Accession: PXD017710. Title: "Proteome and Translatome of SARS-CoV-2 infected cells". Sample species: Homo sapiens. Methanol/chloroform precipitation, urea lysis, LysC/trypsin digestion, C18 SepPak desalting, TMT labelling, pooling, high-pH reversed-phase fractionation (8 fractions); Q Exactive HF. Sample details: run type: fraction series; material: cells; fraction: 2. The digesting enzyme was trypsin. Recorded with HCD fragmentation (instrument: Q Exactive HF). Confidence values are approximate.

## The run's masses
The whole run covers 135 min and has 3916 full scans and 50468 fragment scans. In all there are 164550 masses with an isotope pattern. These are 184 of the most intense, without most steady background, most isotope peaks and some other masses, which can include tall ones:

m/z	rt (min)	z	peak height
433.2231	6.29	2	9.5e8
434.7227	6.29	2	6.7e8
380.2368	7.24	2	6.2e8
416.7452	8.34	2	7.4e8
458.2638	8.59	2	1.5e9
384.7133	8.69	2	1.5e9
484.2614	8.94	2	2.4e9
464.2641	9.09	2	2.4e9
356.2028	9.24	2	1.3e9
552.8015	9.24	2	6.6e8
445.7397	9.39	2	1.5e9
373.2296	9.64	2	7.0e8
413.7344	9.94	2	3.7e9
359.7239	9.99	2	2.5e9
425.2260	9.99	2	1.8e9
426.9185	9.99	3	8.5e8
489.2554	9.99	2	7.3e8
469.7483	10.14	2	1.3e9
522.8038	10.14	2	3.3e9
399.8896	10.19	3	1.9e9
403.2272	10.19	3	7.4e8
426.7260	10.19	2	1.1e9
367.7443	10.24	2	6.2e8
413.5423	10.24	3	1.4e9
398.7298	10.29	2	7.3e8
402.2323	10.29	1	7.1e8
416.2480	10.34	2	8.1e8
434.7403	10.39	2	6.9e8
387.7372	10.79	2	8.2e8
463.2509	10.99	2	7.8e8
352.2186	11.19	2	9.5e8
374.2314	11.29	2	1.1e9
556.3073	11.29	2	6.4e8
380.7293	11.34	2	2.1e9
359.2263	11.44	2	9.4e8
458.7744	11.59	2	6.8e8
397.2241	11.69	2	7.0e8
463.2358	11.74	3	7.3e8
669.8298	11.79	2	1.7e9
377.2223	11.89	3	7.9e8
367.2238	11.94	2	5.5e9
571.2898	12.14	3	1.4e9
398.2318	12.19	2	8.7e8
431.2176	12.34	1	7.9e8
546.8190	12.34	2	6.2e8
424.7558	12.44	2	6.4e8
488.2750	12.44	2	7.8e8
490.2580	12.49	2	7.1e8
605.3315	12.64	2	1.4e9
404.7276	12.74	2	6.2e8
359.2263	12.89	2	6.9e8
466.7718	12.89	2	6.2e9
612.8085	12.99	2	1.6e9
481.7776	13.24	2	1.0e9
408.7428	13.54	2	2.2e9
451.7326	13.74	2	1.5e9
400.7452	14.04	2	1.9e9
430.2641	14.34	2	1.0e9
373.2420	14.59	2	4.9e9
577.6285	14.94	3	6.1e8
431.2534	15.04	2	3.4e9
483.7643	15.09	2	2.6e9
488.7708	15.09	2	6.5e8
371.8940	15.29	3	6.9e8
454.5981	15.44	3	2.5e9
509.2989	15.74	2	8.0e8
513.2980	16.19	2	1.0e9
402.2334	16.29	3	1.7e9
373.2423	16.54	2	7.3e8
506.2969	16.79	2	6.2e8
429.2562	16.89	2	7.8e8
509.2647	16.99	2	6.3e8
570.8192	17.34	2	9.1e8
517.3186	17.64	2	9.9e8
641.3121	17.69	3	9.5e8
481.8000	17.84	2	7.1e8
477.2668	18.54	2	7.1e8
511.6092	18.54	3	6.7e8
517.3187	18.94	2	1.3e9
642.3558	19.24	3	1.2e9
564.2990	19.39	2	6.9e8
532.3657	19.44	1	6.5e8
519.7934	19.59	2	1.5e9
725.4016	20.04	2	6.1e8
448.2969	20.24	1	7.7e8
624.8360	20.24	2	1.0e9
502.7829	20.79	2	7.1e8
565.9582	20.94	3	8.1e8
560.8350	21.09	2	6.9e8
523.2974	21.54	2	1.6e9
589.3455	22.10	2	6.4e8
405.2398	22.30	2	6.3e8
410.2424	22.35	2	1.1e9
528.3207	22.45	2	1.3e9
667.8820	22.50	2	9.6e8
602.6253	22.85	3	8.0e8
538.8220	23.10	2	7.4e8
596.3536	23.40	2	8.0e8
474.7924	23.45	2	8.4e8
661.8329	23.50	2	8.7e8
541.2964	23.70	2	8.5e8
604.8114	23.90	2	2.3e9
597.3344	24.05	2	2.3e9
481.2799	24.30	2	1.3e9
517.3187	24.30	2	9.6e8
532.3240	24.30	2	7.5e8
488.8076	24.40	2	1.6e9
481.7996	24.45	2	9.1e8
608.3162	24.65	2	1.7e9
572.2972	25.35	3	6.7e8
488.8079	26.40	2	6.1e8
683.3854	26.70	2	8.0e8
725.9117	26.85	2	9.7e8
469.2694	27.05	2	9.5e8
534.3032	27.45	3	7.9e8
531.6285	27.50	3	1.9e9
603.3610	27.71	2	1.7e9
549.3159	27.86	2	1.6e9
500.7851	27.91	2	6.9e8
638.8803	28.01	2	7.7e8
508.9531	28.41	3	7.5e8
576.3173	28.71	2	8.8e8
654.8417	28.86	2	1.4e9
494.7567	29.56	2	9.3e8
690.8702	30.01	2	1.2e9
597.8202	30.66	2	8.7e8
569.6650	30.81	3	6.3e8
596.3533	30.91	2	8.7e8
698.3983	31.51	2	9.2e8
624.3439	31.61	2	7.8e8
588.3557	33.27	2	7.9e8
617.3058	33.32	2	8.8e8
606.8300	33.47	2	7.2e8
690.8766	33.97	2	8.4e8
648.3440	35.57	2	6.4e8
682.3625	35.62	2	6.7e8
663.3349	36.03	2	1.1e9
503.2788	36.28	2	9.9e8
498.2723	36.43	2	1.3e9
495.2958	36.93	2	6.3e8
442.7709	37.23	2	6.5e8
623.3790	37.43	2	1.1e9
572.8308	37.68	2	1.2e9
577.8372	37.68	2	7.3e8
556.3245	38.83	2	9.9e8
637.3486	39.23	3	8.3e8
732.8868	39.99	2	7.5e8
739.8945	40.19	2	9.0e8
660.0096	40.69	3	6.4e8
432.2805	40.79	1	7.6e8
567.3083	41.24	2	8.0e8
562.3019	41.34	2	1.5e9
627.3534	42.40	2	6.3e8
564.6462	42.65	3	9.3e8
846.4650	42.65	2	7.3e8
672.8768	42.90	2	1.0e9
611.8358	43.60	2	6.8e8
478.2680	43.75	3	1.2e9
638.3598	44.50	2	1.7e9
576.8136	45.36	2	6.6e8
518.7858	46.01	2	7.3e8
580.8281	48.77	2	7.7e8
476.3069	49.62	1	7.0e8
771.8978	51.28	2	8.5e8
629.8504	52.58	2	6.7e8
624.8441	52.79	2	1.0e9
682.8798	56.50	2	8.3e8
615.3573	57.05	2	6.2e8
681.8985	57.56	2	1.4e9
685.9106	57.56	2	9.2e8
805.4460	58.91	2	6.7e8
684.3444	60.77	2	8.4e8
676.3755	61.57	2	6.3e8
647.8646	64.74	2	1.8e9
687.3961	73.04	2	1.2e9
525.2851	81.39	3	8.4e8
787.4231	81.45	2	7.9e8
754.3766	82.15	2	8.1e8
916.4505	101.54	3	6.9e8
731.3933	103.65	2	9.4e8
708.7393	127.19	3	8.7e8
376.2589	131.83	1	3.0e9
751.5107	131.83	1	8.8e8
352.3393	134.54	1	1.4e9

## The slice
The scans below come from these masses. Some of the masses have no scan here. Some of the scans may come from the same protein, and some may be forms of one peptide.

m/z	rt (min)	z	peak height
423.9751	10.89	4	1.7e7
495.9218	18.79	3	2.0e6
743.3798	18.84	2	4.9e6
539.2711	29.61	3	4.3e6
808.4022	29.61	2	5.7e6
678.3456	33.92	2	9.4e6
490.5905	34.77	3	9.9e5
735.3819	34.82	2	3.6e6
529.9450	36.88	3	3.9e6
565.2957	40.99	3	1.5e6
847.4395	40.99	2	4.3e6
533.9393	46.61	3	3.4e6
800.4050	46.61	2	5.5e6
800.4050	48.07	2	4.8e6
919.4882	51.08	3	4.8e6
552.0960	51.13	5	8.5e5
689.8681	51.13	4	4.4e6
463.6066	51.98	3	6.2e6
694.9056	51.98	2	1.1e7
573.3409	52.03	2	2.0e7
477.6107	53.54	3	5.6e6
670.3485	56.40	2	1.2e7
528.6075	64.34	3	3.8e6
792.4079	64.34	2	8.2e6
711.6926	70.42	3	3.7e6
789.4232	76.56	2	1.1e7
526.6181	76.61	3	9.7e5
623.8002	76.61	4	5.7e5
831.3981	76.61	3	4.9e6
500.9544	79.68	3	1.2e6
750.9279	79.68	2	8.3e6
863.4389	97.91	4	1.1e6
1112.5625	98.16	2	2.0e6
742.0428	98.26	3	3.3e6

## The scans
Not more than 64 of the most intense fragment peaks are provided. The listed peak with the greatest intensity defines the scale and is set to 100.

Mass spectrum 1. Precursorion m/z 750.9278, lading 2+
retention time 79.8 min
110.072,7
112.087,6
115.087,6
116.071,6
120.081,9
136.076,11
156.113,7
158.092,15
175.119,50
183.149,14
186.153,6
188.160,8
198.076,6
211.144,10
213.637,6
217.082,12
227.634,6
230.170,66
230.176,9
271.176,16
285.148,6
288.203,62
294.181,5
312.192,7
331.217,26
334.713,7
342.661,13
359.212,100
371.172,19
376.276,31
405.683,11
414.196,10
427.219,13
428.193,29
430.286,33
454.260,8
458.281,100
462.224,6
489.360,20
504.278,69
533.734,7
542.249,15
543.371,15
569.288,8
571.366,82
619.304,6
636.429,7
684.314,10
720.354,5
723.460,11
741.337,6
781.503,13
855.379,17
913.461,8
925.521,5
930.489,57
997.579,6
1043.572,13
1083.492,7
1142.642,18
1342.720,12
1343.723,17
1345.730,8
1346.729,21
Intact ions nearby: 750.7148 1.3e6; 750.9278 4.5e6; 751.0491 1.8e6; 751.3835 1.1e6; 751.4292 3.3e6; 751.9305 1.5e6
Best hit: (tmt)-EVIPITDSELR
How sure: near certain, 99%
Other possibilities: nothing close
Peaks accounted for: 175.119: y1 +R | 288.203: y2 +L | 504.278: y4 +SE | 619.304: y5 +D | 720.354: y6 +T | 930.489: y8 +PI | 1043.572: y9 +I | 1142.642: y10 +V | 359.212: b1 +(tmt)-E | 458.281: b2 +V | 571.366: b3 +I | 781.503: b5 +PI | 997.579: b7 +TD | 158.092: y1-NH3 | 271.176: y2-NH3 | 913.461: y8-NH3 | 331.217: a1 | 430.286: a2 | 543.371: a3 | 183.149: int. IP-CO | 211.144: int. IP | 217.082: int. TD | 294.181: int. PIT-H2O | 312.192: int. PIT | 427.219: int. PITD | 112.087: Imm-R-NH3 | 230.170: intact tag
Probably mixed in: (tmt)-SHDDGNIDLESDSFLK(tmt)/3 at m/z 750.72, with 376.276: y1 | 454.260: b2 | 489.360: y2 | 569.288: b3 | 636.429: y3 | 684.314: b4 | 723.460: y4 | 741.337: b5 | 855.379: b6 | 925.521: y6 | 1083.492: b8

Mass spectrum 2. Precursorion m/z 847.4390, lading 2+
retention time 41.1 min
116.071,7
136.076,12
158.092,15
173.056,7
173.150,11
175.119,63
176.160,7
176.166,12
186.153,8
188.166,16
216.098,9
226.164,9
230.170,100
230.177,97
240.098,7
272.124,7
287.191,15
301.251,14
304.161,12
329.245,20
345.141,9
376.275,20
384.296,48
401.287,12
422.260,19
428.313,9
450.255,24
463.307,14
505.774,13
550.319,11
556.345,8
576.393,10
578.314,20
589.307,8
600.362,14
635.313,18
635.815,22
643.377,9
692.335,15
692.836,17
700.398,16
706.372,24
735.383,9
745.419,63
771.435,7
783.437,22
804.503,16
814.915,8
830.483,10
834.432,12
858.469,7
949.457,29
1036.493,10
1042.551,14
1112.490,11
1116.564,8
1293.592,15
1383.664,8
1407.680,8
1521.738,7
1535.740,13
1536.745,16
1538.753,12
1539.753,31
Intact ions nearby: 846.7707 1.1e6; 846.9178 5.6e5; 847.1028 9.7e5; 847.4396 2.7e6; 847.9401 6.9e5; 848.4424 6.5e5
Best hit: (tmt)-GYQQQDSQELLR
How sure: near certain, 99%
Other possibilities: nothing close
Peaks accounted for: 175.119: y1 +R | 401.287: y3 +LL | 745.419: y6 +SQE | 1116.564: y9 +QQD | 1407.680: y11 +YQ | 287.191: b1 +(tmt)-G | 450.255: b2 +Y | 578.314: b3 +Q | 706.372: b4 +Q | 834.432: b5 +Q | 949.457: b6 +D | 1036.493: b7 +S | 1293.592: b9 +QE | 158.092: y1-NH3 | 422.260: a2 | 550.319: a3 | 345.141: int. SQE | 136.076: Imm-Y | 230.170: intact tag

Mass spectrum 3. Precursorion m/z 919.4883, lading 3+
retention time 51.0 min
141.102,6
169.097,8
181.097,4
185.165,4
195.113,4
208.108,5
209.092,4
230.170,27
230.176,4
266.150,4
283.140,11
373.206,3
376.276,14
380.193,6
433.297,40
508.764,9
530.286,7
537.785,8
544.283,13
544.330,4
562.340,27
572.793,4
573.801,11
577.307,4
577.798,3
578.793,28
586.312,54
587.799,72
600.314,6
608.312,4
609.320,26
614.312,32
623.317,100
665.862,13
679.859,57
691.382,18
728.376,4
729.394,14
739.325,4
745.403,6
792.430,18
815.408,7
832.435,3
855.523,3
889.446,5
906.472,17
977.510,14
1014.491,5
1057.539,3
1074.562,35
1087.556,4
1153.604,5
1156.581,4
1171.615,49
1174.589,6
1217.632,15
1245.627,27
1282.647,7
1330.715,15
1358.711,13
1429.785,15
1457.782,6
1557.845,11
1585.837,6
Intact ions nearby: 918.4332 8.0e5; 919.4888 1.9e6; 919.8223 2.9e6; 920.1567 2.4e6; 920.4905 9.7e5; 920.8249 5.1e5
Best hit: (tmt)-ERTESPSASALVQPPANTEEGK(tmt)
How sure: near certain, 99%
Other possibilities: nothing close
Peaks accounted for: 376.276: y1 +K(tmt) | 433.297: y2 +G | 562.340: y3 +E | 691.382: y4 +E | 792.430: y5 +T | 906.472: y6 +N | 977.510: y7 +A | 1074.562: y8 +P | 537.785: y8++ | 1171.615: y9 +P | 586.312: y9++ | 745.403: b4 | 373.206: b4++ | 832.435: b5 +S | 508.764: b7++ +PS | 1087.556: b8 +A | 544.283: b8++ | 1174.589: b9 +S | 587.799: b9++ | 1245.627: b10 +A | 623.317: b10++ | 1358.711: b11 +L | 679.859: b11++ | 1457.782: b12 +V | 729.394: b12++ | 1585.837: b13 +Q | 544.330: y3-H2O | 889.446: y6-NH3 | 1057.539: y8-NH3 | 1153.604: y9-H2O | 577.307: y9-H2O++ | 577.798: y9-NH3++ | 1282.647: y10-NH3 | 728.376: b4-NH3 | 815.408: b5-NH3 | 1156.581: b9-H2O | 578.793: b9-H2O++ | 614.312: b10-H2O++ | 1217.632: a10 | 1330.715: a11 | 1429.785: a12 | 1557.845: a13 | 141.102: int. PA-CO | 169.097: int. PA | 195.113: int. PP | 266.150: int. PPA | 283.140: int. PAN | 380.193: int. PPAN | 230.170: intact tag

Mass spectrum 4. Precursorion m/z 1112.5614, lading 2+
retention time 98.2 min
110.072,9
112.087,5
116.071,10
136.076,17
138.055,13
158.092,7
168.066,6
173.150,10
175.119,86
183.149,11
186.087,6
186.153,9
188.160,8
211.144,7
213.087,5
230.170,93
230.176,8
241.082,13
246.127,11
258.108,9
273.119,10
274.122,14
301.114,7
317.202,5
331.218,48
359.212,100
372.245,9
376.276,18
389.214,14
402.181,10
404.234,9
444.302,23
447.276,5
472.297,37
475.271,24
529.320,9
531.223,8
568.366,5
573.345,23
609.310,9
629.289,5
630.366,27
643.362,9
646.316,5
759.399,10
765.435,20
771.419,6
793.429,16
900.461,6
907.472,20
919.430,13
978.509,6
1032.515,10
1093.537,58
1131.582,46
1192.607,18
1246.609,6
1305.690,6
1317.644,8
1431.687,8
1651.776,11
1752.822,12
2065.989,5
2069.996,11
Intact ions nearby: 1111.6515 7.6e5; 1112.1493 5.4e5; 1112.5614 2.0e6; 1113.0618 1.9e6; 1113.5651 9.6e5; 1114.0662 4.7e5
Best hit: (tmt)-ELTGYNADVIC(cam)LQEVDR
How sure: near certain, 99%
Other possibilities: nothing close
Peaks accounted for: 175.119: y1 +R | 389.214: y3 +VD | 646.316: y5 +QE | 759.399: y6 +L | 919.430: y7 +C(cam) | 1032.515: y8 +I | 1131.582: y9 +V | 1246.609: y10 +D | 1317.644: y11 +A | 1431.687: y12 +N | 1651.776: y14 +GY | 1752.822: y15 +T | 359.212: b1 +(tmt)-E | 472.297: b2 +L | 573.345: b3 +T | 630.366: b4 +G | 793.429: b5 +Y | 907.472: b6 +N | 978.509: b7 +A | 1093.537: b8 +D | 1192.607: b9 +V | 1305.690: b10 +I | 158.092: y1-NH3 | 273.119: y2-NH3 | 629.289: y5-NH3 | 331.218: a1 | 444.302: a2 | 765.435: a5 | 186.087: int. NA | 246.127: int. IC(cam)-CO | 258.108: int. QE | 274.122: int. IC(cam) | 301.114: int. NAD | 402.181: int. C(cam)LQ | 531.223: int. C(cam)LQE | 112.087: Imm-R-NH3 | 136.076: Imm-Y | 230.170: intact tag

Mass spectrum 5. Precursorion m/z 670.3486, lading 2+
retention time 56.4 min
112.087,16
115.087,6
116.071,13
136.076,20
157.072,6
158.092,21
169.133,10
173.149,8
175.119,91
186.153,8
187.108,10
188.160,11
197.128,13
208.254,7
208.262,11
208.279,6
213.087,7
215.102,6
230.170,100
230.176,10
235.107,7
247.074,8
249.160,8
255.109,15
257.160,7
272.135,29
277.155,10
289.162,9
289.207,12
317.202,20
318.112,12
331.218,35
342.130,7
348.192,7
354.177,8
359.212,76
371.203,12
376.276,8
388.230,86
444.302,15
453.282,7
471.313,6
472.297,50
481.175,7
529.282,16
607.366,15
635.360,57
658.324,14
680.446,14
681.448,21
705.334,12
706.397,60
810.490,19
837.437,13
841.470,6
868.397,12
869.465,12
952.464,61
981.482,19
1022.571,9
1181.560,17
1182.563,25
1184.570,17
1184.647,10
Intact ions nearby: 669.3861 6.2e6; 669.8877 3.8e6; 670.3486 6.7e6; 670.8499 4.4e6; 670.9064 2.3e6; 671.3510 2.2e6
Best hit: (tmt)-ELYAMDVNR
How sure: near certain, 99%
Other possibilities: nothing close
Peaks accounted for: 175.119: y1 +R | 289.162: y2 +N | 388.230: y3 +V | 705.334: y6 +AMD | 868.397: y7 +Y | 981.482: y8 +L | 359.212: b1 +(tmt)-E | 472.297: b2 +L | 635.360: b3 +Y | 706.397: b4 +A | 837.437: b5 +M | 952.464: b6 +D | 158.092: y1-NH3 | 272.135: y2-NH3 | 371.203: y3-NH3 | 331.218: a1 | 444.302: a2 | 607.366: a3 | 187.108: int. DV-CO | 215.102: int. DV | 235.107: int. YA | 247.074: int. MD | 249.160: int. LY-CO | 277.155: int. LY | 318.112: int. AMD | 348.192: int. LYA | 481.175: int. YAMD | 112.087: Imm-R-NH3 | 136.076: Imm-Y | 230.170: intact tag

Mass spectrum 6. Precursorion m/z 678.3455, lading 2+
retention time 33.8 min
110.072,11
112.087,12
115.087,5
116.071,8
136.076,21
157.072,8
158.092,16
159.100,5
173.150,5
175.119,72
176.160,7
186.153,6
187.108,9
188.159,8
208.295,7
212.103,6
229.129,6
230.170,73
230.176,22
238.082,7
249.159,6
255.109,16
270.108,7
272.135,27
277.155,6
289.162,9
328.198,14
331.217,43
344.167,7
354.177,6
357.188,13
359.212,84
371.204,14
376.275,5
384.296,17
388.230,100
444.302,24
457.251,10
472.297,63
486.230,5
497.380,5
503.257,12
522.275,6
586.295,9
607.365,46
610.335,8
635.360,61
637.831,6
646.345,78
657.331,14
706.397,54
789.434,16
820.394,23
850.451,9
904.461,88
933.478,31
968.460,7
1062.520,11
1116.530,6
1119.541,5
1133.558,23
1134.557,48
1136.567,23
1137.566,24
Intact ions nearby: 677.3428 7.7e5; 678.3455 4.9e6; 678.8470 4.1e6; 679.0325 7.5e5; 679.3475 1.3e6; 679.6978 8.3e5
Relative to scan 5, this peptide measures about 15.99 Da heavier. Shared peaks include that scan's b1, b2, b3, b4, y1, y2 and y3. Shifted by that mass: that scan's b6 to 968.460.
Best hit: (tmt)-ELYAM(ox)DVNR
How sure: near certain, 99%
Other possibilities: nothing close
Peaks accounted for: 175.119: y1 +R | 289.162: y2 +N | 388.230: y3 +V | 503.257: y4 +D | 359.212: b1 +(tmt)-E | 472.297: b2 +L | 635.360: b3 +Y | 706.397: b4 +A | 968.460: b6 +M(ox)D | 158.092: y1-NH3 | 272.135: y2-NH3 | 371.204: y3-NH3 | 486.230: y4-NH3 | 586.295: y5-CH4SO | 657.331: y6-CH4SO | 820.394: y7-CH4SO | 933.478: y8-CH4SO | 789.434: b5-CH4SO | 904.461: b6-CH4SO | 331.217: a1 | 444.302: a2 | 607.365: a3 | 646.345: precursor-CH4SO++ | 249.159: int. LY-CO | 277.155: int. LY | 112.087: Imm-R-NH3 | 136.076: Imm-Y | 230.170: intact tag

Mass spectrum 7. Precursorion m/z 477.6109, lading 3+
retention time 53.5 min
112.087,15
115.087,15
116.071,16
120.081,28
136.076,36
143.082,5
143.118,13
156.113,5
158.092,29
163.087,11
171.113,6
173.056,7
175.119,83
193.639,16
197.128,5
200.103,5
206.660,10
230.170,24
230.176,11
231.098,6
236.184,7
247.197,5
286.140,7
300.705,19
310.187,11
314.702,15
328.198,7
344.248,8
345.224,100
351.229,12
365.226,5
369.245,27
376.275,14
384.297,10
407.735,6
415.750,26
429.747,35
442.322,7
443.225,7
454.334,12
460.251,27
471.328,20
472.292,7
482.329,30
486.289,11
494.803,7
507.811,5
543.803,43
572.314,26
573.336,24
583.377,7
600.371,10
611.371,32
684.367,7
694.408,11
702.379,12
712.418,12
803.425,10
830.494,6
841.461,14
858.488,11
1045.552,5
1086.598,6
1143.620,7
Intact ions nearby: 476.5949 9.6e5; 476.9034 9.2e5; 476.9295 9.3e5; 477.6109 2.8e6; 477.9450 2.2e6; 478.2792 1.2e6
Best hit: (tmt)-RLETELDGLR
How sure: near certain, 99%
Other possibilities: nothing close
Peaks accounted for: 175.119: y1 +R | 345.224: y3 +GL | 460.251: y4 +D | 573.336: y5 +L | 702.379: y6 +E | 803.425: y7 +T | 1045.552: y9 +LE | 193.639: b1++ +(tmt)-R | 314.702: b3++ +LE | 365.226: b4++ +T | 858.488: b5 +E | 429.747: b5++ | 486.289: b6++ +L | 1086.598: b7 +D | 543.803: b7++ | 1143.620: b8 +G | 572.314: b8++ | 158.092: y1-NH3 | 328.198: y3-NH3 | 443.225: y4-NH3 | 684.367: y6-H2O | 482.329: b2-NH3 | 611.371: b3-NH3 | 712.418: b4-NH3 | 841.461: b5-NH3 | 830.494: a5 | 143.118: int. GL-CO | 171.113: int. GL | 173.056: int. DG | 231.098: int. ET | 286.140: int. LDG | 112.087: Imm-R-NH3 | 230.170: intact tag

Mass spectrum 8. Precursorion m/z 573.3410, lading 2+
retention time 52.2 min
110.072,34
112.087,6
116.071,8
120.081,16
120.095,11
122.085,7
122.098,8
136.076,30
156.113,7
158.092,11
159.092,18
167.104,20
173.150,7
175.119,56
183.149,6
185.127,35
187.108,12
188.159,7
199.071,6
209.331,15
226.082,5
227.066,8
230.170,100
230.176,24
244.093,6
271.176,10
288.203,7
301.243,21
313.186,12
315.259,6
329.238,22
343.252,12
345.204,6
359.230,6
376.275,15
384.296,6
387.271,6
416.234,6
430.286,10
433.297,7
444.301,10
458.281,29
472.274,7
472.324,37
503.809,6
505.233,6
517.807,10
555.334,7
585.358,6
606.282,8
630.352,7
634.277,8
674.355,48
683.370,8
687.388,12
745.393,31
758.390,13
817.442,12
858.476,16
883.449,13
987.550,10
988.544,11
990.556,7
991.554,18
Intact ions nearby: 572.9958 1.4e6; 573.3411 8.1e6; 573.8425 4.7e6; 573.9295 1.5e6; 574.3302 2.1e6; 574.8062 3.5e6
Best hit: (tmt)-VTEDALIR
How sure: near certain, 99%
Other possibilities: nothing close
Peaks accounted for: 175.119: y1 +R | 288.203: y2 +I | 472.324: y4 +AL | 817.442: y7 +TED | 329.238: b1 +(tmt)-V | 430.286: b2 +T | 674.355: b4 +ED | 745.393: b5 +A | 858.476: b6 +L | 158.092: y1-NH3 | 271.176: y2-NH3 | 301.243: a1 | 112.087: Imm-R-NH3 | 230.170: intact tag

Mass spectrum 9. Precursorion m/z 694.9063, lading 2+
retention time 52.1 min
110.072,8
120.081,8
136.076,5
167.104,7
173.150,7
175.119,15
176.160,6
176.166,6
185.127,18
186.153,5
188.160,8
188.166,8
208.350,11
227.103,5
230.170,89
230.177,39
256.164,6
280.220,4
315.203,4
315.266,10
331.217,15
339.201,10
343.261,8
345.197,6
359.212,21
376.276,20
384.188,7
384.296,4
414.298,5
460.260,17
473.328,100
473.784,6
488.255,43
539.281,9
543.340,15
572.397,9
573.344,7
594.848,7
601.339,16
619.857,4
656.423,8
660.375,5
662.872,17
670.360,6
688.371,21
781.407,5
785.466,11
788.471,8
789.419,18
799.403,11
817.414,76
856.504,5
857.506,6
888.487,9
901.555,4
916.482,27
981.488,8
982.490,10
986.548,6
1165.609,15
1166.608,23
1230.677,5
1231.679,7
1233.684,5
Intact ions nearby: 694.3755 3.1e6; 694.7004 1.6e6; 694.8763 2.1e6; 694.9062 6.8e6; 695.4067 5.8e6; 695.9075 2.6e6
Best hit: (tmt)-EELSEVPK(tmt)
How sure: near certain, 99%
Other possibilities: nothing close
Peaks accounted for: 376.276: y1 +K(tmt) | 473.328: y2 +P | 572.397: y3 +V | 788.471: y5 +SE | 901.555: y6 +L | 359.212: b1 +(tmt)-E | 488.255: b2 +E | 601.339: b3 +L | 688.371: b4 +S | 817.414: b5 +E | 916.482: b6 +V | 670.360: b4-H2O | 799.403: b5-H2O | 331.217: a1 | 460.260: a2 | 573.344: a3 | 660.375: a4 | 789.419: a5 | 888.487: a6 | 230.170: intact tag

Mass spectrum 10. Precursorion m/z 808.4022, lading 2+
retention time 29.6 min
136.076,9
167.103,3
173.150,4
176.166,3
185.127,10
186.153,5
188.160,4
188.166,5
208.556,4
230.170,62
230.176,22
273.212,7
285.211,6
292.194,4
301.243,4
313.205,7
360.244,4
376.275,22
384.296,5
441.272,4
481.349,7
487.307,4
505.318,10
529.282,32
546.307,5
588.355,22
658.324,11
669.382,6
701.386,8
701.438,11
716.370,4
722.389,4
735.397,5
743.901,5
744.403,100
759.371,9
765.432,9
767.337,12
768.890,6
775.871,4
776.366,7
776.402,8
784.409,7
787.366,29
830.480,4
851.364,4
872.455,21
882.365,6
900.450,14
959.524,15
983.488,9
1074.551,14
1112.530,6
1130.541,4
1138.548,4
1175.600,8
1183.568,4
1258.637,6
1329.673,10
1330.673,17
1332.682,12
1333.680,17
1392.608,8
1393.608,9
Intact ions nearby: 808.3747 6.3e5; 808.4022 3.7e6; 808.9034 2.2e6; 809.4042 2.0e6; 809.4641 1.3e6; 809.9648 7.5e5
Best hit: (tmt)-M(ox)TDEEIM(ox)EK(tmt)
How sure: very likely, 90%
Other possibilities: nothing close
Peaks accounted for: 376.275: y1 +K(tmt) | 505.318: y2 +E | 765.432: y4 +IM(ox) | 1138.548: y7 +DEE | 851.364: b5 | 487.307: y2-H2O | 588.355: y3-CH4SO | 701.438: y4-CH4SO | 830.480: y5-CH4SO | 959.524: y6-CH4SO | 1074.551: y7-CH4SO | 1175.600: y8-CH4SO | 529.282: b3-CH4SO | 658.324: b4-CH4SO | 787.366: b5-CH4SO | 900.450: b6-CH4SO | 776.402: precursor-CH4SO++ | 230.170: intact tag

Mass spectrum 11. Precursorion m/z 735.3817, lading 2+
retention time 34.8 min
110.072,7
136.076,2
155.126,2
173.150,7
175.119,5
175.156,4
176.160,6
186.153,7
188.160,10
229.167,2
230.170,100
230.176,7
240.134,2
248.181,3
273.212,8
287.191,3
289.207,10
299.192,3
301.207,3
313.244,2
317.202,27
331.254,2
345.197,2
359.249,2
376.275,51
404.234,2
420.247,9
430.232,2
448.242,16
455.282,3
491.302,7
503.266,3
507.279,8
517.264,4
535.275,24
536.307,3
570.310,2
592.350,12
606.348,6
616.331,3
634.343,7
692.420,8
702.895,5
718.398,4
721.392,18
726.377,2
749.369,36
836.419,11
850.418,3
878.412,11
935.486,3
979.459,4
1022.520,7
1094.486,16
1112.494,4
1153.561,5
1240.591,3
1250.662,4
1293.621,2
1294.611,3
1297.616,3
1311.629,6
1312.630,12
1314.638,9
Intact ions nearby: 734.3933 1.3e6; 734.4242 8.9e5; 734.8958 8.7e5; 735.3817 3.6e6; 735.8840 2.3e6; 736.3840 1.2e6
Best hit: (tmt)-SMSVDETDK(tmt)
How sure: near certain, 99%
Other possibilities: nothing close
Peaks accounted for: 376.275: y1 +K(tmt) | 491.302: y2 +D | 592.350: y3 +T | 721.392: y4 +E | 836.419: y5 +D | 935.486: y6 +V | 1022.520: y7 +S | 1153.561: y8 +M | 317.202: b1 +(tmt)-S | 448.242: b2 +M | 535.275: b3 +S | 634.343: b4 +V | 749.369: b5 +D | 878.412: b6 +E | 979.459: b7 +T | 1094.486: b8 +D | 359.249: y1-NH3 | 430.232: b2-H2O | 517.264: b3-H2O | 616.331: b4-H2O | 289.207: a1 | 420.247: a2 | 507.279: a3 | 606.348: a4 | 850.418: a6 | 726.377: precursor-H2O++ | 230.170: intact tag

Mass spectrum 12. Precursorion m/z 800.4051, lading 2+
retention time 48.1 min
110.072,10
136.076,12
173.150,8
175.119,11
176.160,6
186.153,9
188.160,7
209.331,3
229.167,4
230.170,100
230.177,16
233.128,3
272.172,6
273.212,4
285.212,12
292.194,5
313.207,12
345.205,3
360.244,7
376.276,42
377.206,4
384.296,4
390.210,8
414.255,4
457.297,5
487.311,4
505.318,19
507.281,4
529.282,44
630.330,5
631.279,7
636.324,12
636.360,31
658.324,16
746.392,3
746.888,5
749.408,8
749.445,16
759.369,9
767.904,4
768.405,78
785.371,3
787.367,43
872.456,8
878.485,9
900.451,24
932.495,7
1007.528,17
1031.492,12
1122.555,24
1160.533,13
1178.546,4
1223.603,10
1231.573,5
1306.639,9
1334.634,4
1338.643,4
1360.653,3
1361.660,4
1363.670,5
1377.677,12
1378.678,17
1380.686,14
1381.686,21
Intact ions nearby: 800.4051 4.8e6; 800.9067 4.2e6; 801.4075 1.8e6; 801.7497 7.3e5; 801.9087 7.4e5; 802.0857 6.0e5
Compared with scan 10, the neutral mass is about 15.99 Da lighter. Recurring here: scan 10's y1 and y2. Moved by the same mass: that scan's y4 to 749.445, y7 to 1122.555.
Best hit: (tmt)-M(ox)TDEEIMEK(tmt)
How sure: near certain, 99%
Other possibilities: nothing close
Peaks accounted for: 376.276: y1 +K(tmt) | 505.318: y2 +E | 636.360: y3 +M | 749.445: y4 +I | 878.485: y5 +E | 1007.528: y6 +E | 1122.555: y7 +D | 1223.603: y8 +T | 377.206: b1 +(tmt)-M(ox) | 487.311: y2-H2O | 414.255: b2-CH4SO | 529.282: b3-CH4SO | 658.324: b4-CH4SO | 787.367: b5-CH4SO | 900.451: b6-CH4SO | 1031.492: b7-CH4SO | 1160.533: b8-CH4SO | 768.405: precursor-CH4SO++ | 230.170: intact tag

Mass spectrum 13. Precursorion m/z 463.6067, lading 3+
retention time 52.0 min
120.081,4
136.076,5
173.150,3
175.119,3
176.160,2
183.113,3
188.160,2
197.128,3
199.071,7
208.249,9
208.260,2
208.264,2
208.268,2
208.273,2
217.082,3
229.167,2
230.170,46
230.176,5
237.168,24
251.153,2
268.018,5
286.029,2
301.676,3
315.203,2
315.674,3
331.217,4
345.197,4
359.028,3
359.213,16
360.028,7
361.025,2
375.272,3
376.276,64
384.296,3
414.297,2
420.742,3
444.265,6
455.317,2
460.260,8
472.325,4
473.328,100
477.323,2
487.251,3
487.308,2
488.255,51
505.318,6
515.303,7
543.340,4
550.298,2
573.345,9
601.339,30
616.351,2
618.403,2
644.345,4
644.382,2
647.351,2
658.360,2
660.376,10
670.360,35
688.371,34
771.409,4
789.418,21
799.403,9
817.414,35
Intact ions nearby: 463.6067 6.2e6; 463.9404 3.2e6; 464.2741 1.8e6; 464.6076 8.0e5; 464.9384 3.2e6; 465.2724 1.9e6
Same neutral mass as scan 9, in a different charge state and at about the same time. Recurring here: scan 9's b1, b2, b3, b4, b5, y1 and y2.
Best hit: (tmt)-EELSEVPK(tmt)
How sure: near certain, 99%
Other possibilities: nothing close
Peaks accounted for: 376.276: y1 +K(tmt) | 473.328: y2 +P | 237.168: y2++ | 359.213: b1 +(tmt)-E | 488.255: b2 +E | 601.339: b3 +L | 688.371: b4 +S | 817.414: b5 +E | 455.317: y2-H2O | 670.360: b4-H2O | 799.403: b5-H2O | 331.217: a1 | 460.260: a2 | 573.345: a3 | 660.376: a4 | 789.418: a5 | 197.128: int. VP | 199.071: int. SE-H2O | 217.082: int. SE | 230.170: intact tag

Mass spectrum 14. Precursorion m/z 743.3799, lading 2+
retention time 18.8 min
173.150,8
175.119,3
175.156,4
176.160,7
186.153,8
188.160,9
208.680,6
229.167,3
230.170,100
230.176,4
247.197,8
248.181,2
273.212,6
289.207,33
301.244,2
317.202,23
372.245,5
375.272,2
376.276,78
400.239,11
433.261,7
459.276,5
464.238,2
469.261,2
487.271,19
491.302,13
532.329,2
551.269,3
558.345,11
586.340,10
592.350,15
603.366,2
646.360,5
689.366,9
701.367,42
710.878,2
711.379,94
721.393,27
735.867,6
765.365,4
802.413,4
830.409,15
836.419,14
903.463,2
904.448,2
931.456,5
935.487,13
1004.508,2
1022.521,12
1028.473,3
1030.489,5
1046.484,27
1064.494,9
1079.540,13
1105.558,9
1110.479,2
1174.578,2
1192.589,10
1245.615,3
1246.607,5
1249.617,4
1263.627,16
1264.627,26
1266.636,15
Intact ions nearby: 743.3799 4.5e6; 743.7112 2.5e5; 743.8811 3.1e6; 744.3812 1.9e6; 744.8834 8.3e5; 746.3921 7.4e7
Compared with scan 11, this peptide measures about 16.00 Da heavier. Recurring here: scan 11's b1, y1, y2, y3, y4, y5, y6 and y7. Moved by the same mass: that scan's b2 to 464.238, b3 to 551.269, b5 to 765.365, b8 to 1110.479.
Best hit: (tmt)-SM(ox)SVDETDK(tmt)
How sure: near certain, 99%
Other possibilities: nothing close
Peaks accounted for: 376.276: y1 +K(tmt) | 491.302: y2 +D | 592.350: y3 +T | 721.393: y4 +E | 836.419: y5 +D | 935.487: y6 +V | 1022.521: y7 +S | 317.202: b1 +(tmt)-S | 464.238: b2 +M(ox) | 551.269: b3 +S | 765.365: b5 +VD | 1110.479: b8 +ETD | 1004.508: y7-H2O | 1105.558: y8-CH4SO | 400.239: b2-CH4SO | 487.271: b3-CH4SO | 586.340: b4-CH4SO | 701.367: b5-CH4SO | 830.409: b6-CH4SO | 931.456: b7-CH4SO | 1046.484: b8-CH4SO | 289.207: a1 | 711.379: precursor-CH4SO++ | 230.170: intact tag

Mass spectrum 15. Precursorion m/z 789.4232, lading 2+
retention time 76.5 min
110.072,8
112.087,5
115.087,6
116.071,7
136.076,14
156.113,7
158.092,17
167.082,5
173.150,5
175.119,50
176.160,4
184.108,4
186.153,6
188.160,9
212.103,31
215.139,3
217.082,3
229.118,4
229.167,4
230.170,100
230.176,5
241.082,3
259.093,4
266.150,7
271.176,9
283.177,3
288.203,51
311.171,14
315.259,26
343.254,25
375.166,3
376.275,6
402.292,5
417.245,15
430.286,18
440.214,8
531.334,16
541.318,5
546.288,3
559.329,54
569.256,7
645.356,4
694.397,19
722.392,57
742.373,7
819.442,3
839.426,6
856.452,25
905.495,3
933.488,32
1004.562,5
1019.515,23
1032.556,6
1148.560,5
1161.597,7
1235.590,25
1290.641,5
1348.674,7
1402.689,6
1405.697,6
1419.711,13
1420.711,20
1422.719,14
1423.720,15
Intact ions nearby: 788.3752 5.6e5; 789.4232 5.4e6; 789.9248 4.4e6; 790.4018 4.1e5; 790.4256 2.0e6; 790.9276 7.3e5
Best hit: (tmt)-LSEYPNVEELR
How sure: near certain, 99%
Other possibilities: nothing close
Peaks accounted for: 175.119: y1 +R | 288.203: y2 +L | 417.245: y3 +E | 546.288: y4 +E | 645.356: y5 +V | 856.452: y7 +PN | 1019.515: y8 +Y | 1148.560: y9 +E | 1235.590: y10 +S | 343.254: b1 +(tmt)-L | 430.286: b2 +S | 559.329: b3 +E | 722.392: b4 +Y | 819.442: b5 +P | 933.488: b6 +N | 1032.556: b7 +V | 1161.597: b8 +E | 1290.641: b9 +E | 158.092: y1-NH3 | 271.176: y2-NH3 | 742.373: y6-NH3 | 839.426: y7-NH3 | 541.318: b3-H2O | 315.259: a1 | 402.292: a2 | 531.334: a3 | 694.397: a4 | 905.495: a6 | 1004.562: a7 | 184.108: int. PN-CO | 212.103: int. PN | 217.082: int. SE | 229.118: int. VE | 241.082: int. EE-H2O | 259.093: int. EE | 311.171: int. PNV | 375.166: int. YPN | 440.214: int. PNVE | 569.256: int. PNVEE | 112.087: Imm-R-NH3 | 136.076: Imm-Y | 230.170: intact tag

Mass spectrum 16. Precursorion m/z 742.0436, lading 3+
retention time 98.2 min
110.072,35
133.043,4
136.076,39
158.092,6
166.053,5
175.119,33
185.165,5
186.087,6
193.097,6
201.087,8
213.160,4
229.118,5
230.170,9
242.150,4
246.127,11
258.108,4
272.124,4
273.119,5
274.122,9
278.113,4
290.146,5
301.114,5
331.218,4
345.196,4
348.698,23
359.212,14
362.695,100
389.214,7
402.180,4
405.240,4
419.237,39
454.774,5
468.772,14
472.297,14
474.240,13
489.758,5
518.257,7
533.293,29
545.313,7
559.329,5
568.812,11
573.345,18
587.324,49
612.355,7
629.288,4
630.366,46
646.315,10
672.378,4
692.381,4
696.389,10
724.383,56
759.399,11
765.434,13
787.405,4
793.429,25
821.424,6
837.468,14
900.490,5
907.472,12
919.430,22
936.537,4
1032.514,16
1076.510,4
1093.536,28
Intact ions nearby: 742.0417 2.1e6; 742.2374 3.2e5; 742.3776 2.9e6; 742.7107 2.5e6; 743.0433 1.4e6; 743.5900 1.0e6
Same neutral mass as scan 4, in a different charge state and at about the same time. Recurring here: that scan's b6, b8, y1, y3, y5, y6, y7 and y8.
Best hit: (tmt)-ELTGYNADVIC(cam)LQEVDR
How sure: near certain, 99%
Other possibilities: nothing close
Peaks accounted for: 175.119: y1 +R | 290.146: y2 +D | 389.214: y3 +V | 518.257: y4 +E | 646.315: y5 +Q | 759.399: y6 +L | 919.430: y7 +C(cam) | 1032.514: y8 +I | 359.212: b1 +(tmt)-E | 472.297: b2 +L | 573.345: b3 +T | 630.366: b4 +G | 793.429: b5 +Y | 907.472: b6 +N | 1093.536: b8 +AD | 158.092: y1-NH3 | 273.119: y2-NH3 | 629.288: y5-NH3 | 612.355: b4-H2O | 1076.510: b8-NH3 | 331.218: a1 | 765.434: a5 | 301.114: int. NAD | 402.180: int. C(cam)LQ | 133.043: Imm-C(cam) | 136.076: Imm-Y | 230.170: intact tag
Probably mixed in: (tmt)-SVEFEEM(ox)DILDQGALQR/3 at m/z 742.37, with 545.313: b3 | 672.378: y6 | 692.381: b4 | 787.405: y7 | 821.424: b5 | 900.490: y8

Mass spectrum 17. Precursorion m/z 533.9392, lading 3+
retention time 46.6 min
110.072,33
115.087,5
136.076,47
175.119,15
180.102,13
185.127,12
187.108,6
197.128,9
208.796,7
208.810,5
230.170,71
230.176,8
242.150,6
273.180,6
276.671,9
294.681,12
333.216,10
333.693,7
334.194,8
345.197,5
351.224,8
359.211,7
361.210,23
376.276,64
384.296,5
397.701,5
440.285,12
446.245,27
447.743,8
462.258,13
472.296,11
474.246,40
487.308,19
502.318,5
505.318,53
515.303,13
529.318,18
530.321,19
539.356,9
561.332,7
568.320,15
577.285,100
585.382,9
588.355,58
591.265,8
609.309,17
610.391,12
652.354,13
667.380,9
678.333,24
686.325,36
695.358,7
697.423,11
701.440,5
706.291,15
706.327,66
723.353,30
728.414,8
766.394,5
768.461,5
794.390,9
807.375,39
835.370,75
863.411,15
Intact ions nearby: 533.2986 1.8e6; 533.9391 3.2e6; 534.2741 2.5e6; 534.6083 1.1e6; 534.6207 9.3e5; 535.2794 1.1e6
Compared with scan 10, this peptide measures about 15.99 Da lighter. Recurring here: that scan's y1 and y2. Shifted by that mass: scan 10's b5 to 835.370.
Best hit: (tmt)-MTDEEIM(ox)EK(tmt)
How sure: near certain, 99%
Other possibilities: nothing close
Peaks accounted for: 376.276: y1 +K(tmt) | 505.318: y2 +E | 652.354: y3 +M(ox) | 447.743: y5++ +EI | 361.210: b1 +(tmt)-M | 462.258: b2 +T | 577.285: b3 +D | 706.327: b4 +E | 835.370: b5 +E | 487.308: y2-H2O | 588.355: y3-CH4SO | 701.440: y4-CH4SO | 333.216: a1 | 678.333: a4 | 807.375: a5 | 230.170: intact tag

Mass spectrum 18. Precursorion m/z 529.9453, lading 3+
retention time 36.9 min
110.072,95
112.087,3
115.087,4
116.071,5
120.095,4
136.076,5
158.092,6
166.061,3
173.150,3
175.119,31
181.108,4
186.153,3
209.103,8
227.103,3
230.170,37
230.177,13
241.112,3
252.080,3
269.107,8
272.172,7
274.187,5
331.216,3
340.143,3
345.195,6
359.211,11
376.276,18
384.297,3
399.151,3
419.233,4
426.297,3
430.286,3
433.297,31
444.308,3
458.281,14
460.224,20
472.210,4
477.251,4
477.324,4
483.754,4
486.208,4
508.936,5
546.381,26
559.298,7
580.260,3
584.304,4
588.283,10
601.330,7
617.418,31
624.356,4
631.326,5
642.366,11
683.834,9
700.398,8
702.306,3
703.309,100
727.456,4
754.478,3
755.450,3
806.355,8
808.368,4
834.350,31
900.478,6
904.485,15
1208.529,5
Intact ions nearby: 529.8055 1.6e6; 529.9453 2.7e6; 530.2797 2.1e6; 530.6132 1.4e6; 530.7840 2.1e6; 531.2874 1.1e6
Best hit: (tmt)-DDQDMHALGK(tmt)
How sure: near certain, 99%
Other possibilities: nothing close
Peaks accounted for: 376.276: y1 +K(tmt) | 433.297: y2 +G | 546.381: y3 +L | 617.418: y4 +A | 754.478: y5 +H | 345.195: b1 +(tmt)-D | 460.224: b2 +D | 588.283: b3 +Q | 703.309: b4 +D | 834.350: b5 +M | 486.208: b6++ +H | 806.355: a5 | 181.108: int. HA-CO | 209.103: int. HA | 241.112: int. MH-CO | 269.107: int. MH | 340.143: int. MHA | 110.072: Imm-H | 230.170: intact tag

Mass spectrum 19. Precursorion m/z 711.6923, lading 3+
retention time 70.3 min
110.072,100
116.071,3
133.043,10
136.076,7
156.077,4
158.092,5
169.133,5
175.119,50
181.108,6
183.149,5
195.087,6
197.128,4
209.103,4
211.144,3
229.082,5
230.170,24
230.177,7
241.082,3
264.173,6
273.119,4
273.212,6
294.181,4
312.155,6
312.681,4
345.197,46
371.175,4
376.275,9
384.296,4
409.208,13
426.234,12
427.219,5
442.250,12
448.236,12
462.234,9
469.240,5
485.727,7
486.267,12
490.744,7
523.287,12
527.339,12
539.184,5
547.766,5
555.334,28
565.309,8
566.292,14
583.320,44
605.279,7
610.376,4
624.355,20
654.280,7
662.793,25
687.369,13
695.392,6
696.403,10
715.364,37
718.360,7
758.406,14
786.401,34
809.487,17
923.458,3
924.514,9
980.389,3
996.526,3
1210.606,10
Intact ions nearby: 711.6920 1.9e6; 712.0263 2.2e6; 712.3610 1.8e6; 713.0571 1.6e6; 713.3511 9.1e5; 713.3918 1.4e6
Best hit: (tmt)-DPIC(cam)AHGNDDLLPPVDR
How sure: near certain, 99%
Other possibilities: nothing close
Peaks accounted for: 175.119: y1 +R | 486.267: y4 +PVD | 583.320: y5 +P | 696.403: y6 +L | 809.487: y7 +L | 924.514: y8 +D | 1210.606: y11 +GND | 345.197: b1 +(tmt)-D | 442.250: b2 +P | 555.334: b3 +I | 715.364: b4 +C(cam) | 786.401: b5 +A | 923.458: b6 +H | 462.234: b6++ | 490.744: b7++ +G | 547.766: b8++ +N | 605.279: b9++ +D | 662.793: b10++ +D | 158.092: y1-NH3 | 273.119: y2-NH3 | 469.240: y4-NH3 | 565.309: y5-H2O | 566.292: y5-NH3 | 654.280: b10-NH3++ | 527.339: a3 | 687.369: a4 | 758.406: a5 | 169.133: int. PV-CO | 181.108: int. AH-CO | 183.149: int. PI-CO | 195.087: int. HG | 197.128: int. PV | 209.103: int. AH | 211.144: int. PI | 294.181: int. PPV | 312.155: int. PVD | 371.175: int. PIC(cam) | 409.208: int. PPVD | 110.072: Imm-H | 133.043: Imm-C(cam) | 230.170: intact tag

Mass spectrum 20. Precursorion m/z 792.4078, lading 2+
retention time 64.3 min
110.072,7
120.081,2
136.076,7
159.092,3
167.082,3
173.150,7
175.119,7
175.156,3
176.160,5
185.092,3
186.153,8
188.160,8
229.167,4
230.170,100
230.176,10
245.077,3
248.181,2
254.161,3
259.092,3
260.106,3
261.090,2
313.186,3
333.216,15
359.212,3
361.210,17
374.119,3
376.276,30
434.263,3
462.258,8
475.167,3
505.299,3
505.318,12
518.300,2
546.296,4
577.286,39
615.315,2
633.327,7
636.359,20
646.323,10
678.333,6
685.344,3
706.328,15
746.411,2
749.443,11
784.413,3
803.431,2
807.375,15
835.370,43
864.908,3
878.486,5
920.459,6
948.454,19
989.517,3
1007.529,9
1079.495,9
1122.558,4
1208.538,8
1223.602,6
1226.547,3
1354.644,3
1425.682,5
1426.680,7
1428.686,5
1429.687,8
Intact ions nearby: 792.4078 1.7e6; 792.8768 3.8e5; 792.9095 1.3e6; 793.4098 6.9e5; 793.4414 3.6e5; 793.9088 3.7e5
Against scan 12, this peptide measures about 15.99 Da lighter. Shared peaks include that scan's y1, y2, y3, y4, y5, y6, y7 and y8. Moved by the same mass: scan 12's b1 to 361.210.
Best hit: (tmt)-MTDEEIMEK(tmt)
How sure: near certain, 99%
Other possibilities: nothing close
Peaks accounted for: 376.276: y1 +K(tmt) | 505.318: y2 +E | 636.359: y3 +M | 749.443: y4 +I | 878.486: y5 +E | 1007.529: y6 +E | 1122.558: y7 +D | 1223.602: y8 +T | 361.210: b1 +(tmt)-M | 462.258: b2 +T | 577.286: b3 +D | 706.328: b4 +E | 835.370: b5 +E | 948.454: b6 +I | 1079.495: b7 +M | 1208.538: b8 +E | 989.517: y6-H2O | 333.216: a1 | 434.263: a2 | 678.333: a4 | 807.375: a5 | 920.459: a6 | 245.077: int. DE | 259.092: int. EE | 261.090: int. ME | 374.119: int. DEE | 475.167: int. TDEE | 230.170: intact tag

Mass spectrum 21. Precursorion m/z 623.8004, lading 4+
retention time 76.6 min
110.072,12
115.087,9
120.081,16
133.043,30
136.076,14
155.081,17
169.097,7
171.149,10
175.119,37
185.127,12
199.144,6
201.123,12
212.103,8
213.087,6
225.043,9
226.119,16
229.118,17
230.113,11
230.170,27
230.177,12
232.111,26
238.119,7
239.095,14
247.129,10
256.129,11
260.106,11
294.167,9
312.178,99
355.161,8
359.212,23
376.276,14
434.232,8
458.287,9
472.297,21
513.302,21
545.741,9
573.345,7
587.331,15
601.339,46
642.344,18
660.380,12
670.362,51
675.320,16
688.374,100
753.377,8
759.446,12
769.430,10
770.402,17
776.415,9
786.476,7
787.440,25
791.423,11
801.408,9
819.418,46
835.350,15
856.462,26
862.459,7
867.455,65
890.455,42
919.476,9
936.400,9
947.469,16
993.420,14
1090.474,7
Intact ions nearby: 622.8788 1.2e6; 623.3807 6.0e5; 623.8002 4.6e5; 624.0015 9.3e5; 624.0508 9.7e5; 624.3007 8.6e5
Best hit: (tmt)-ELESVC(cam)VVEAGPGTC(cam)TFDHR
How sure: near certain, 99%
Other possibilities: nothing close
Peaks accounted for: 175.119: y1 +R | 312.178: y2 +H | 675.320: y5 +TFD | 835.350: y6 +C(cam) | 936.400: y7 +T | 993.420: y8 +G | 1090.474: y9 +P | 545.741: y9++ | 359.212: b1 +(tmt)-E | 472.297: b2 +L | 601.339: b3 +E | 688.374: b4 +S | 787.440: b5 +V | 947.469: b6 +C(cam) | 294.167: y2-H2O | 670.362: b4-H2O | 769.430: b5-H2O | 573.345: a3 | 660.380: a4 | 759.446: a5 | 919.476: a6 | 155.081: int. GP | 171.149: int. VV-CO | 199.144: int. VV | 201.123: int. VE-CO | 212.103: int. GPG | 226.119: int. AGP | 229.118: int. VE | 232.111: int. VC(cam)-CO | 238.119: int. PGT-H2O | 256.129: int. PGT | 260.106: int. VC(cam) | 355.161: int. EAGP | 110.072: Imm-H | 120.081: Imm-F | 133.043: Imm-C(cam) | 230.170: intact tag

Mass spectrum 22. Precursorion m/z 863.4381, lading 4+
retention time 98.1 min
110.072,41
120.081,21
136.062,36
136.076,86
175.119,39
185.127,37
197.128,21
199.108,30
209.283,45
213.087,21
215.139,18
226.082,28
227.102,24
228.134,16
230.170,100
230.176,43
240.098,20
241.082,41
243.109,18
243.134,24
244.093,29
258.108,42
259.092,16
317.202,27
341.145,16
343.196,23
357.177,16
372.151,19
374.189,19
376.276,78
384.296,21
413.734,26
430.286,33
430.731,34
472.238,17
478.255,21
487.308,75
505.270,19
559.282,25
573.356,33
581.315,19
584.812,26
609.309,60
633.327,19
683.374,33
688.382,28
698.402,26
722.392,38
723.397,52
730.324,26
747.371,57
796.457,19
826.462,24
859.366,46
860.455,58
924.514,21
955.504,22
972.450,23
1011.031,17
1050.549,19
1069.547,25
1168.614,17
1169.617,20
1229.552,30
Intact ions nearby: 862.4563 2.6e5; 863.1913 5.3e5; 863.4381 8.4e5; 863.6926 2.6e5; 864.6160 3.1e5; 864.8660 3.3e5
Best hit: (tmt)-SLGPNQENVVQNEIIVYPENTEDNM(ox)K(tmt) isolated at M+2
How sure: long shot, 25%
Other possibilities: (tmt)-SLGPNQENVVQN(deam)EIIVYPENTEDNM(ox)K(tmt) isolated at M+1 - long shot, 25%; (tmt)-SLGPNQENVVQNEIIVYPEN(deam)TEDNM(ox)K(tmt) isolated at M+1 - long shot, 20%; (tmt)-SLGPNQENVVQNEIIVYPENTEDN(deam)M(ox)K(tmt) isolated at M+1 - long shot, 10%
Fragments explained for the leading candidate: 376.276: y1 +K(tmt) | 317.202: b1 +(tmt)-S | 430.286: b2 +L | 487.308: b3 +G | 698.402: b5 +PN | 826.462: b6 +Q | 955.504: b7 +E | 1069.547: b8 +N | 1168.614: b9 +V | 573.356: y3-CH4SO | 688.382: y4-CH4SO | 341.145: int. PEN | 357.177: int. NEI | 372.151: int. NQE | 136.076: Imm-Y | 230.170: intact tag | 1169.617: b9 isotope

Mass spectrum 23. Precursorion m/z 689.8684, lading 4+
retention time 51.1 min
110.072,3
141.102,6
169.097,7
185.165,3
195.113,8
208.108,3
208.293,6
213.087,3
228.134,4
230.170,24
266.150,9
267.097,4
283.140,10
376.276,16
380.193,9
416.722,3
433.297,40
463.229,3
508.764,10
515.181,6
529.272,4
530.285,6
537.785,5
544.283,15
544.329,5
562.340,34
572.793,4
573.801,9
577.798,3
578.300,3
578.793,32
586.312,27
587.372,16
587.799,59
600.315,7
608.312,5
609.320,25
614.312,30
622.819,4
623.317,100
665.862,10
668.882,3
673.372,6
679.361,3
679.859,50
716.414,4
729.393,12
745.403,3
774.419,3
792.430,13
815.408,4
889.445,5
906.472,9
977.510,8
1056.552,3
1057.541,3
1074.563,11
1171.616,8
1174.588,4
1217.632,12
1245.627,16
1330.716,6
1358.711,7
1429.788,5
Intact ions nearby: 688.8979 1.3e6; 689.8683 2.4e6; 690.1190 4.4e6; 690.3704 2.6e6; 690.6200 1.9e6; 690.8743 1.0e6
Same neutral mass as scan 3, in a different charge state and at about the same time. Shared peaks include that scan's y3, y5, y6, y7, y8, y8++, y9 and y9++.
Best hit: (tmt)-ERTESPSASALVQPPANTEEGK(tmt)
How sure: near certain, 99%
Other possibilities: nothing close
Peaks accounted for: 376.276: y1 +K(tmt) | 433.297: y2 +G | 562.340: y3 +E | 792.430: y5 +TE | 906.472: y6 +N | 977.510: y7 +A | 1074.563: y8 +P | 537.785: y8++ | 1171.616: y9 +P | 586.312: y9++ | 600.315: y21++++ | 745.403: b4 | 416.722: b5++ +S | 508.764: b7++ +PS | 544.283: b8++ +A | 1174.588: b9 +S | 587.799: b9++ | 1245.627: b10 +A | 623.317: b10++ | 1358.711: b11 +L | 679.859: b11++ | 729.393: b12++ +V | 544.329: y3-H2O | 673.372: y4-H2O | 774.419: y5-H2O | 889.445: y6-NH3 | 1056.552: y8-H2O | 1057.541: y8-NH3 | 529.272: y8-NH3++ | 577.798: y9-NH3++ | 815.408: b5-NH3 | 578.793: b9-H2O++ | 614.312: b10-H2O++ | 1217.632: a10 | 1330.716: a11 | 141.102: int. PA-CO | 169.097: int. PA | 195.113: int. PP | 228.134: int. VQ | 266.150: int. PPA | 283.140: int. PAN | 380.193: int. PPAN | 230.170: intact tag | 578.300: y9-NH3++ isotope

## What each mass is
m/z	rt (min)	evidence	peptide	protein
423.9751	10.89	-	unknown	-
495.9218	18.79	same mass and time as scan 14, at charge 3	(tmt)-SM(ox)SVDETDK(tmt)	COBLL1
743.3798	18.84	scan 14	(tmt)-SM(ox)SVDETDK(tmt)	COBLL1
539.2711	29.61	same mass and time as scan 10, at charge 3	(tmt)-M(ox)TDEEIM(ox)EK(tmt)	PAK2
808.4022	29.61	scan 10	(tmt)-M(ox)TDEEIM(ox)EK(tmt)	PAK2
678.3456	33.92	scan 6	(tmt)-ELYAM(ox)DVNR	COBLL1
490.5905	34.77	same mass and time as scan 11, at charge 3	(tmt)-SMSVDETDK(tmt)	COBLL1
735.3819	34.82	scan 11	(tmt)-SMSVDETDK(tmt)	COBLL1
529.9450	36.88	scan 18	(tmt)-DDQDMHALGK(tmt)	COBLL1
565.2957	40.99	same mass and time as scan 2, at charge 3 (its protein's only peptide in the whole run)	(tmt)-GYQQQDSQELLR	USP16 (rests on one peptide)
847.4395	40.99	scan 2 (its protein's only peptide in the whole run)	(tmt)-GYQQQDSQELLR	USP16 (rests on one peptide)
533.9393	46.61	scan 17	(tmt)-MTDEEIM(ox)EK(tmt)	PAK2
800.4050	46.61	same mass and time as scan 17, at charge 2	(tmt)-MTDEEIM(ox)EK(tmt)	PAK2
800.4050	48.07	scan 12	(tmt)-M(ox)TDEEIMEK(tmt)	PAK2
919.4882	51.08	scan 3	(tmt)-ERTESPSASALVQPPANTEEGK(tmt)	COBLL1
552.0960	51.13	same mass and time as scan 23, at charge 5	(tmt)-ERTESPSASALVQPPANTEEGK(tmt)	COBLL1
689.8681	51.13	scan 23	(tmt)-ERTESPSASALVQPPANTEEGK(tmt)	COBLL1
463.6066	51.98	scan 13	(tmt)-EELSEVPK(tmt)	COBLL1
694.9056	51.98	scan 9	(tmt)-EELSEVPK(tmt)	COBLL1
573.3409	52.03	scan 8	(tmt)-VTEDALIR	PDE12
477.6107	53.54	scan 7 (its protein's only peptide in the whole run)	(tmt)-RLETELDGLR	HAAO (rests on one peptide)
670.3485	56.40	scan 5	(tmt)-ELYAMDVNR	COBLL1
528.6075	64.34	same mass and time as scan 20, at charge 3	(tmt)-MTDEEIMEK(tmt)	PAK2
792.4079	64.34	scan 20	(tmt)-MTDEEIMEK(tmt)	PAK2
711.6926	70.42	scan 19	(tmt)-DPIC(cam)AHGNDDLLPPVDR	COBLL1
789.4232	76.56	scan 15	(tmt)-LSEYPNVEELR	ARHGEF12
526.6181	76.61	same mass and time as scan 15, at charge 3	(tmt)-LSEYPNVEELR	ARHGEF12
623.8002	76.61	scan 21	(tmt)-ELESVC(cam)VVEAGPGTC(cam)TFDHR	PDE12
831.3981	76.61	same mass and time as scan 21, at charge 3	(tmt)-ELESVC(cam)VVEAGPGTC(cam)TFDHR	PDE12
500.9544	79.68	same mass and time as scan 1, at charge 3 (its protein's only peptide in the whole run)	(tmt)-EVIPITDSELR	PPP4R3B (rests on one peptide)
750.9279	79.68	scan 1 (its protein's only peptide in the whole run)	(tmt)-EVIPITDSELR	PPP4R3B (rests on one peptide)
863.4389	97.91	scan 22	(tmt)-SLGPNQENVVQNEIIVYPENTEDNM(ox)K(tmt) isolated at M+2 (uncertain)	COBLL1
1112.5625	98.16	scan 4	(tmt)-ELTGYNADVIC(cam)LQEVDR	PDE12
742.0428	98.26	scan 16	(tmt)-ELTGYNADVIC(cam)LQEVDR	PDE12

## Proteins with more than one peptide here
- Scans 3, 5, 6, 9, 11, 13, 14, 18, 19, 22 and 23: 7 peptides of Cordon-bleu protein-like 1 (COBLL1, Q53SF7). These scans cover residues 212-220, 324-332, 424-431, 511-536, 675-691, 757-766 and 1002-1023 of its 1128 residues.
- Scans 4, 8, 16 and 21: 3 peptides of 2',5'-phosphodiesterase 12 (PDE12, Q6L8Q7). These scans cover residues 263-282, 289-296 and 338-354 of its 609 residues.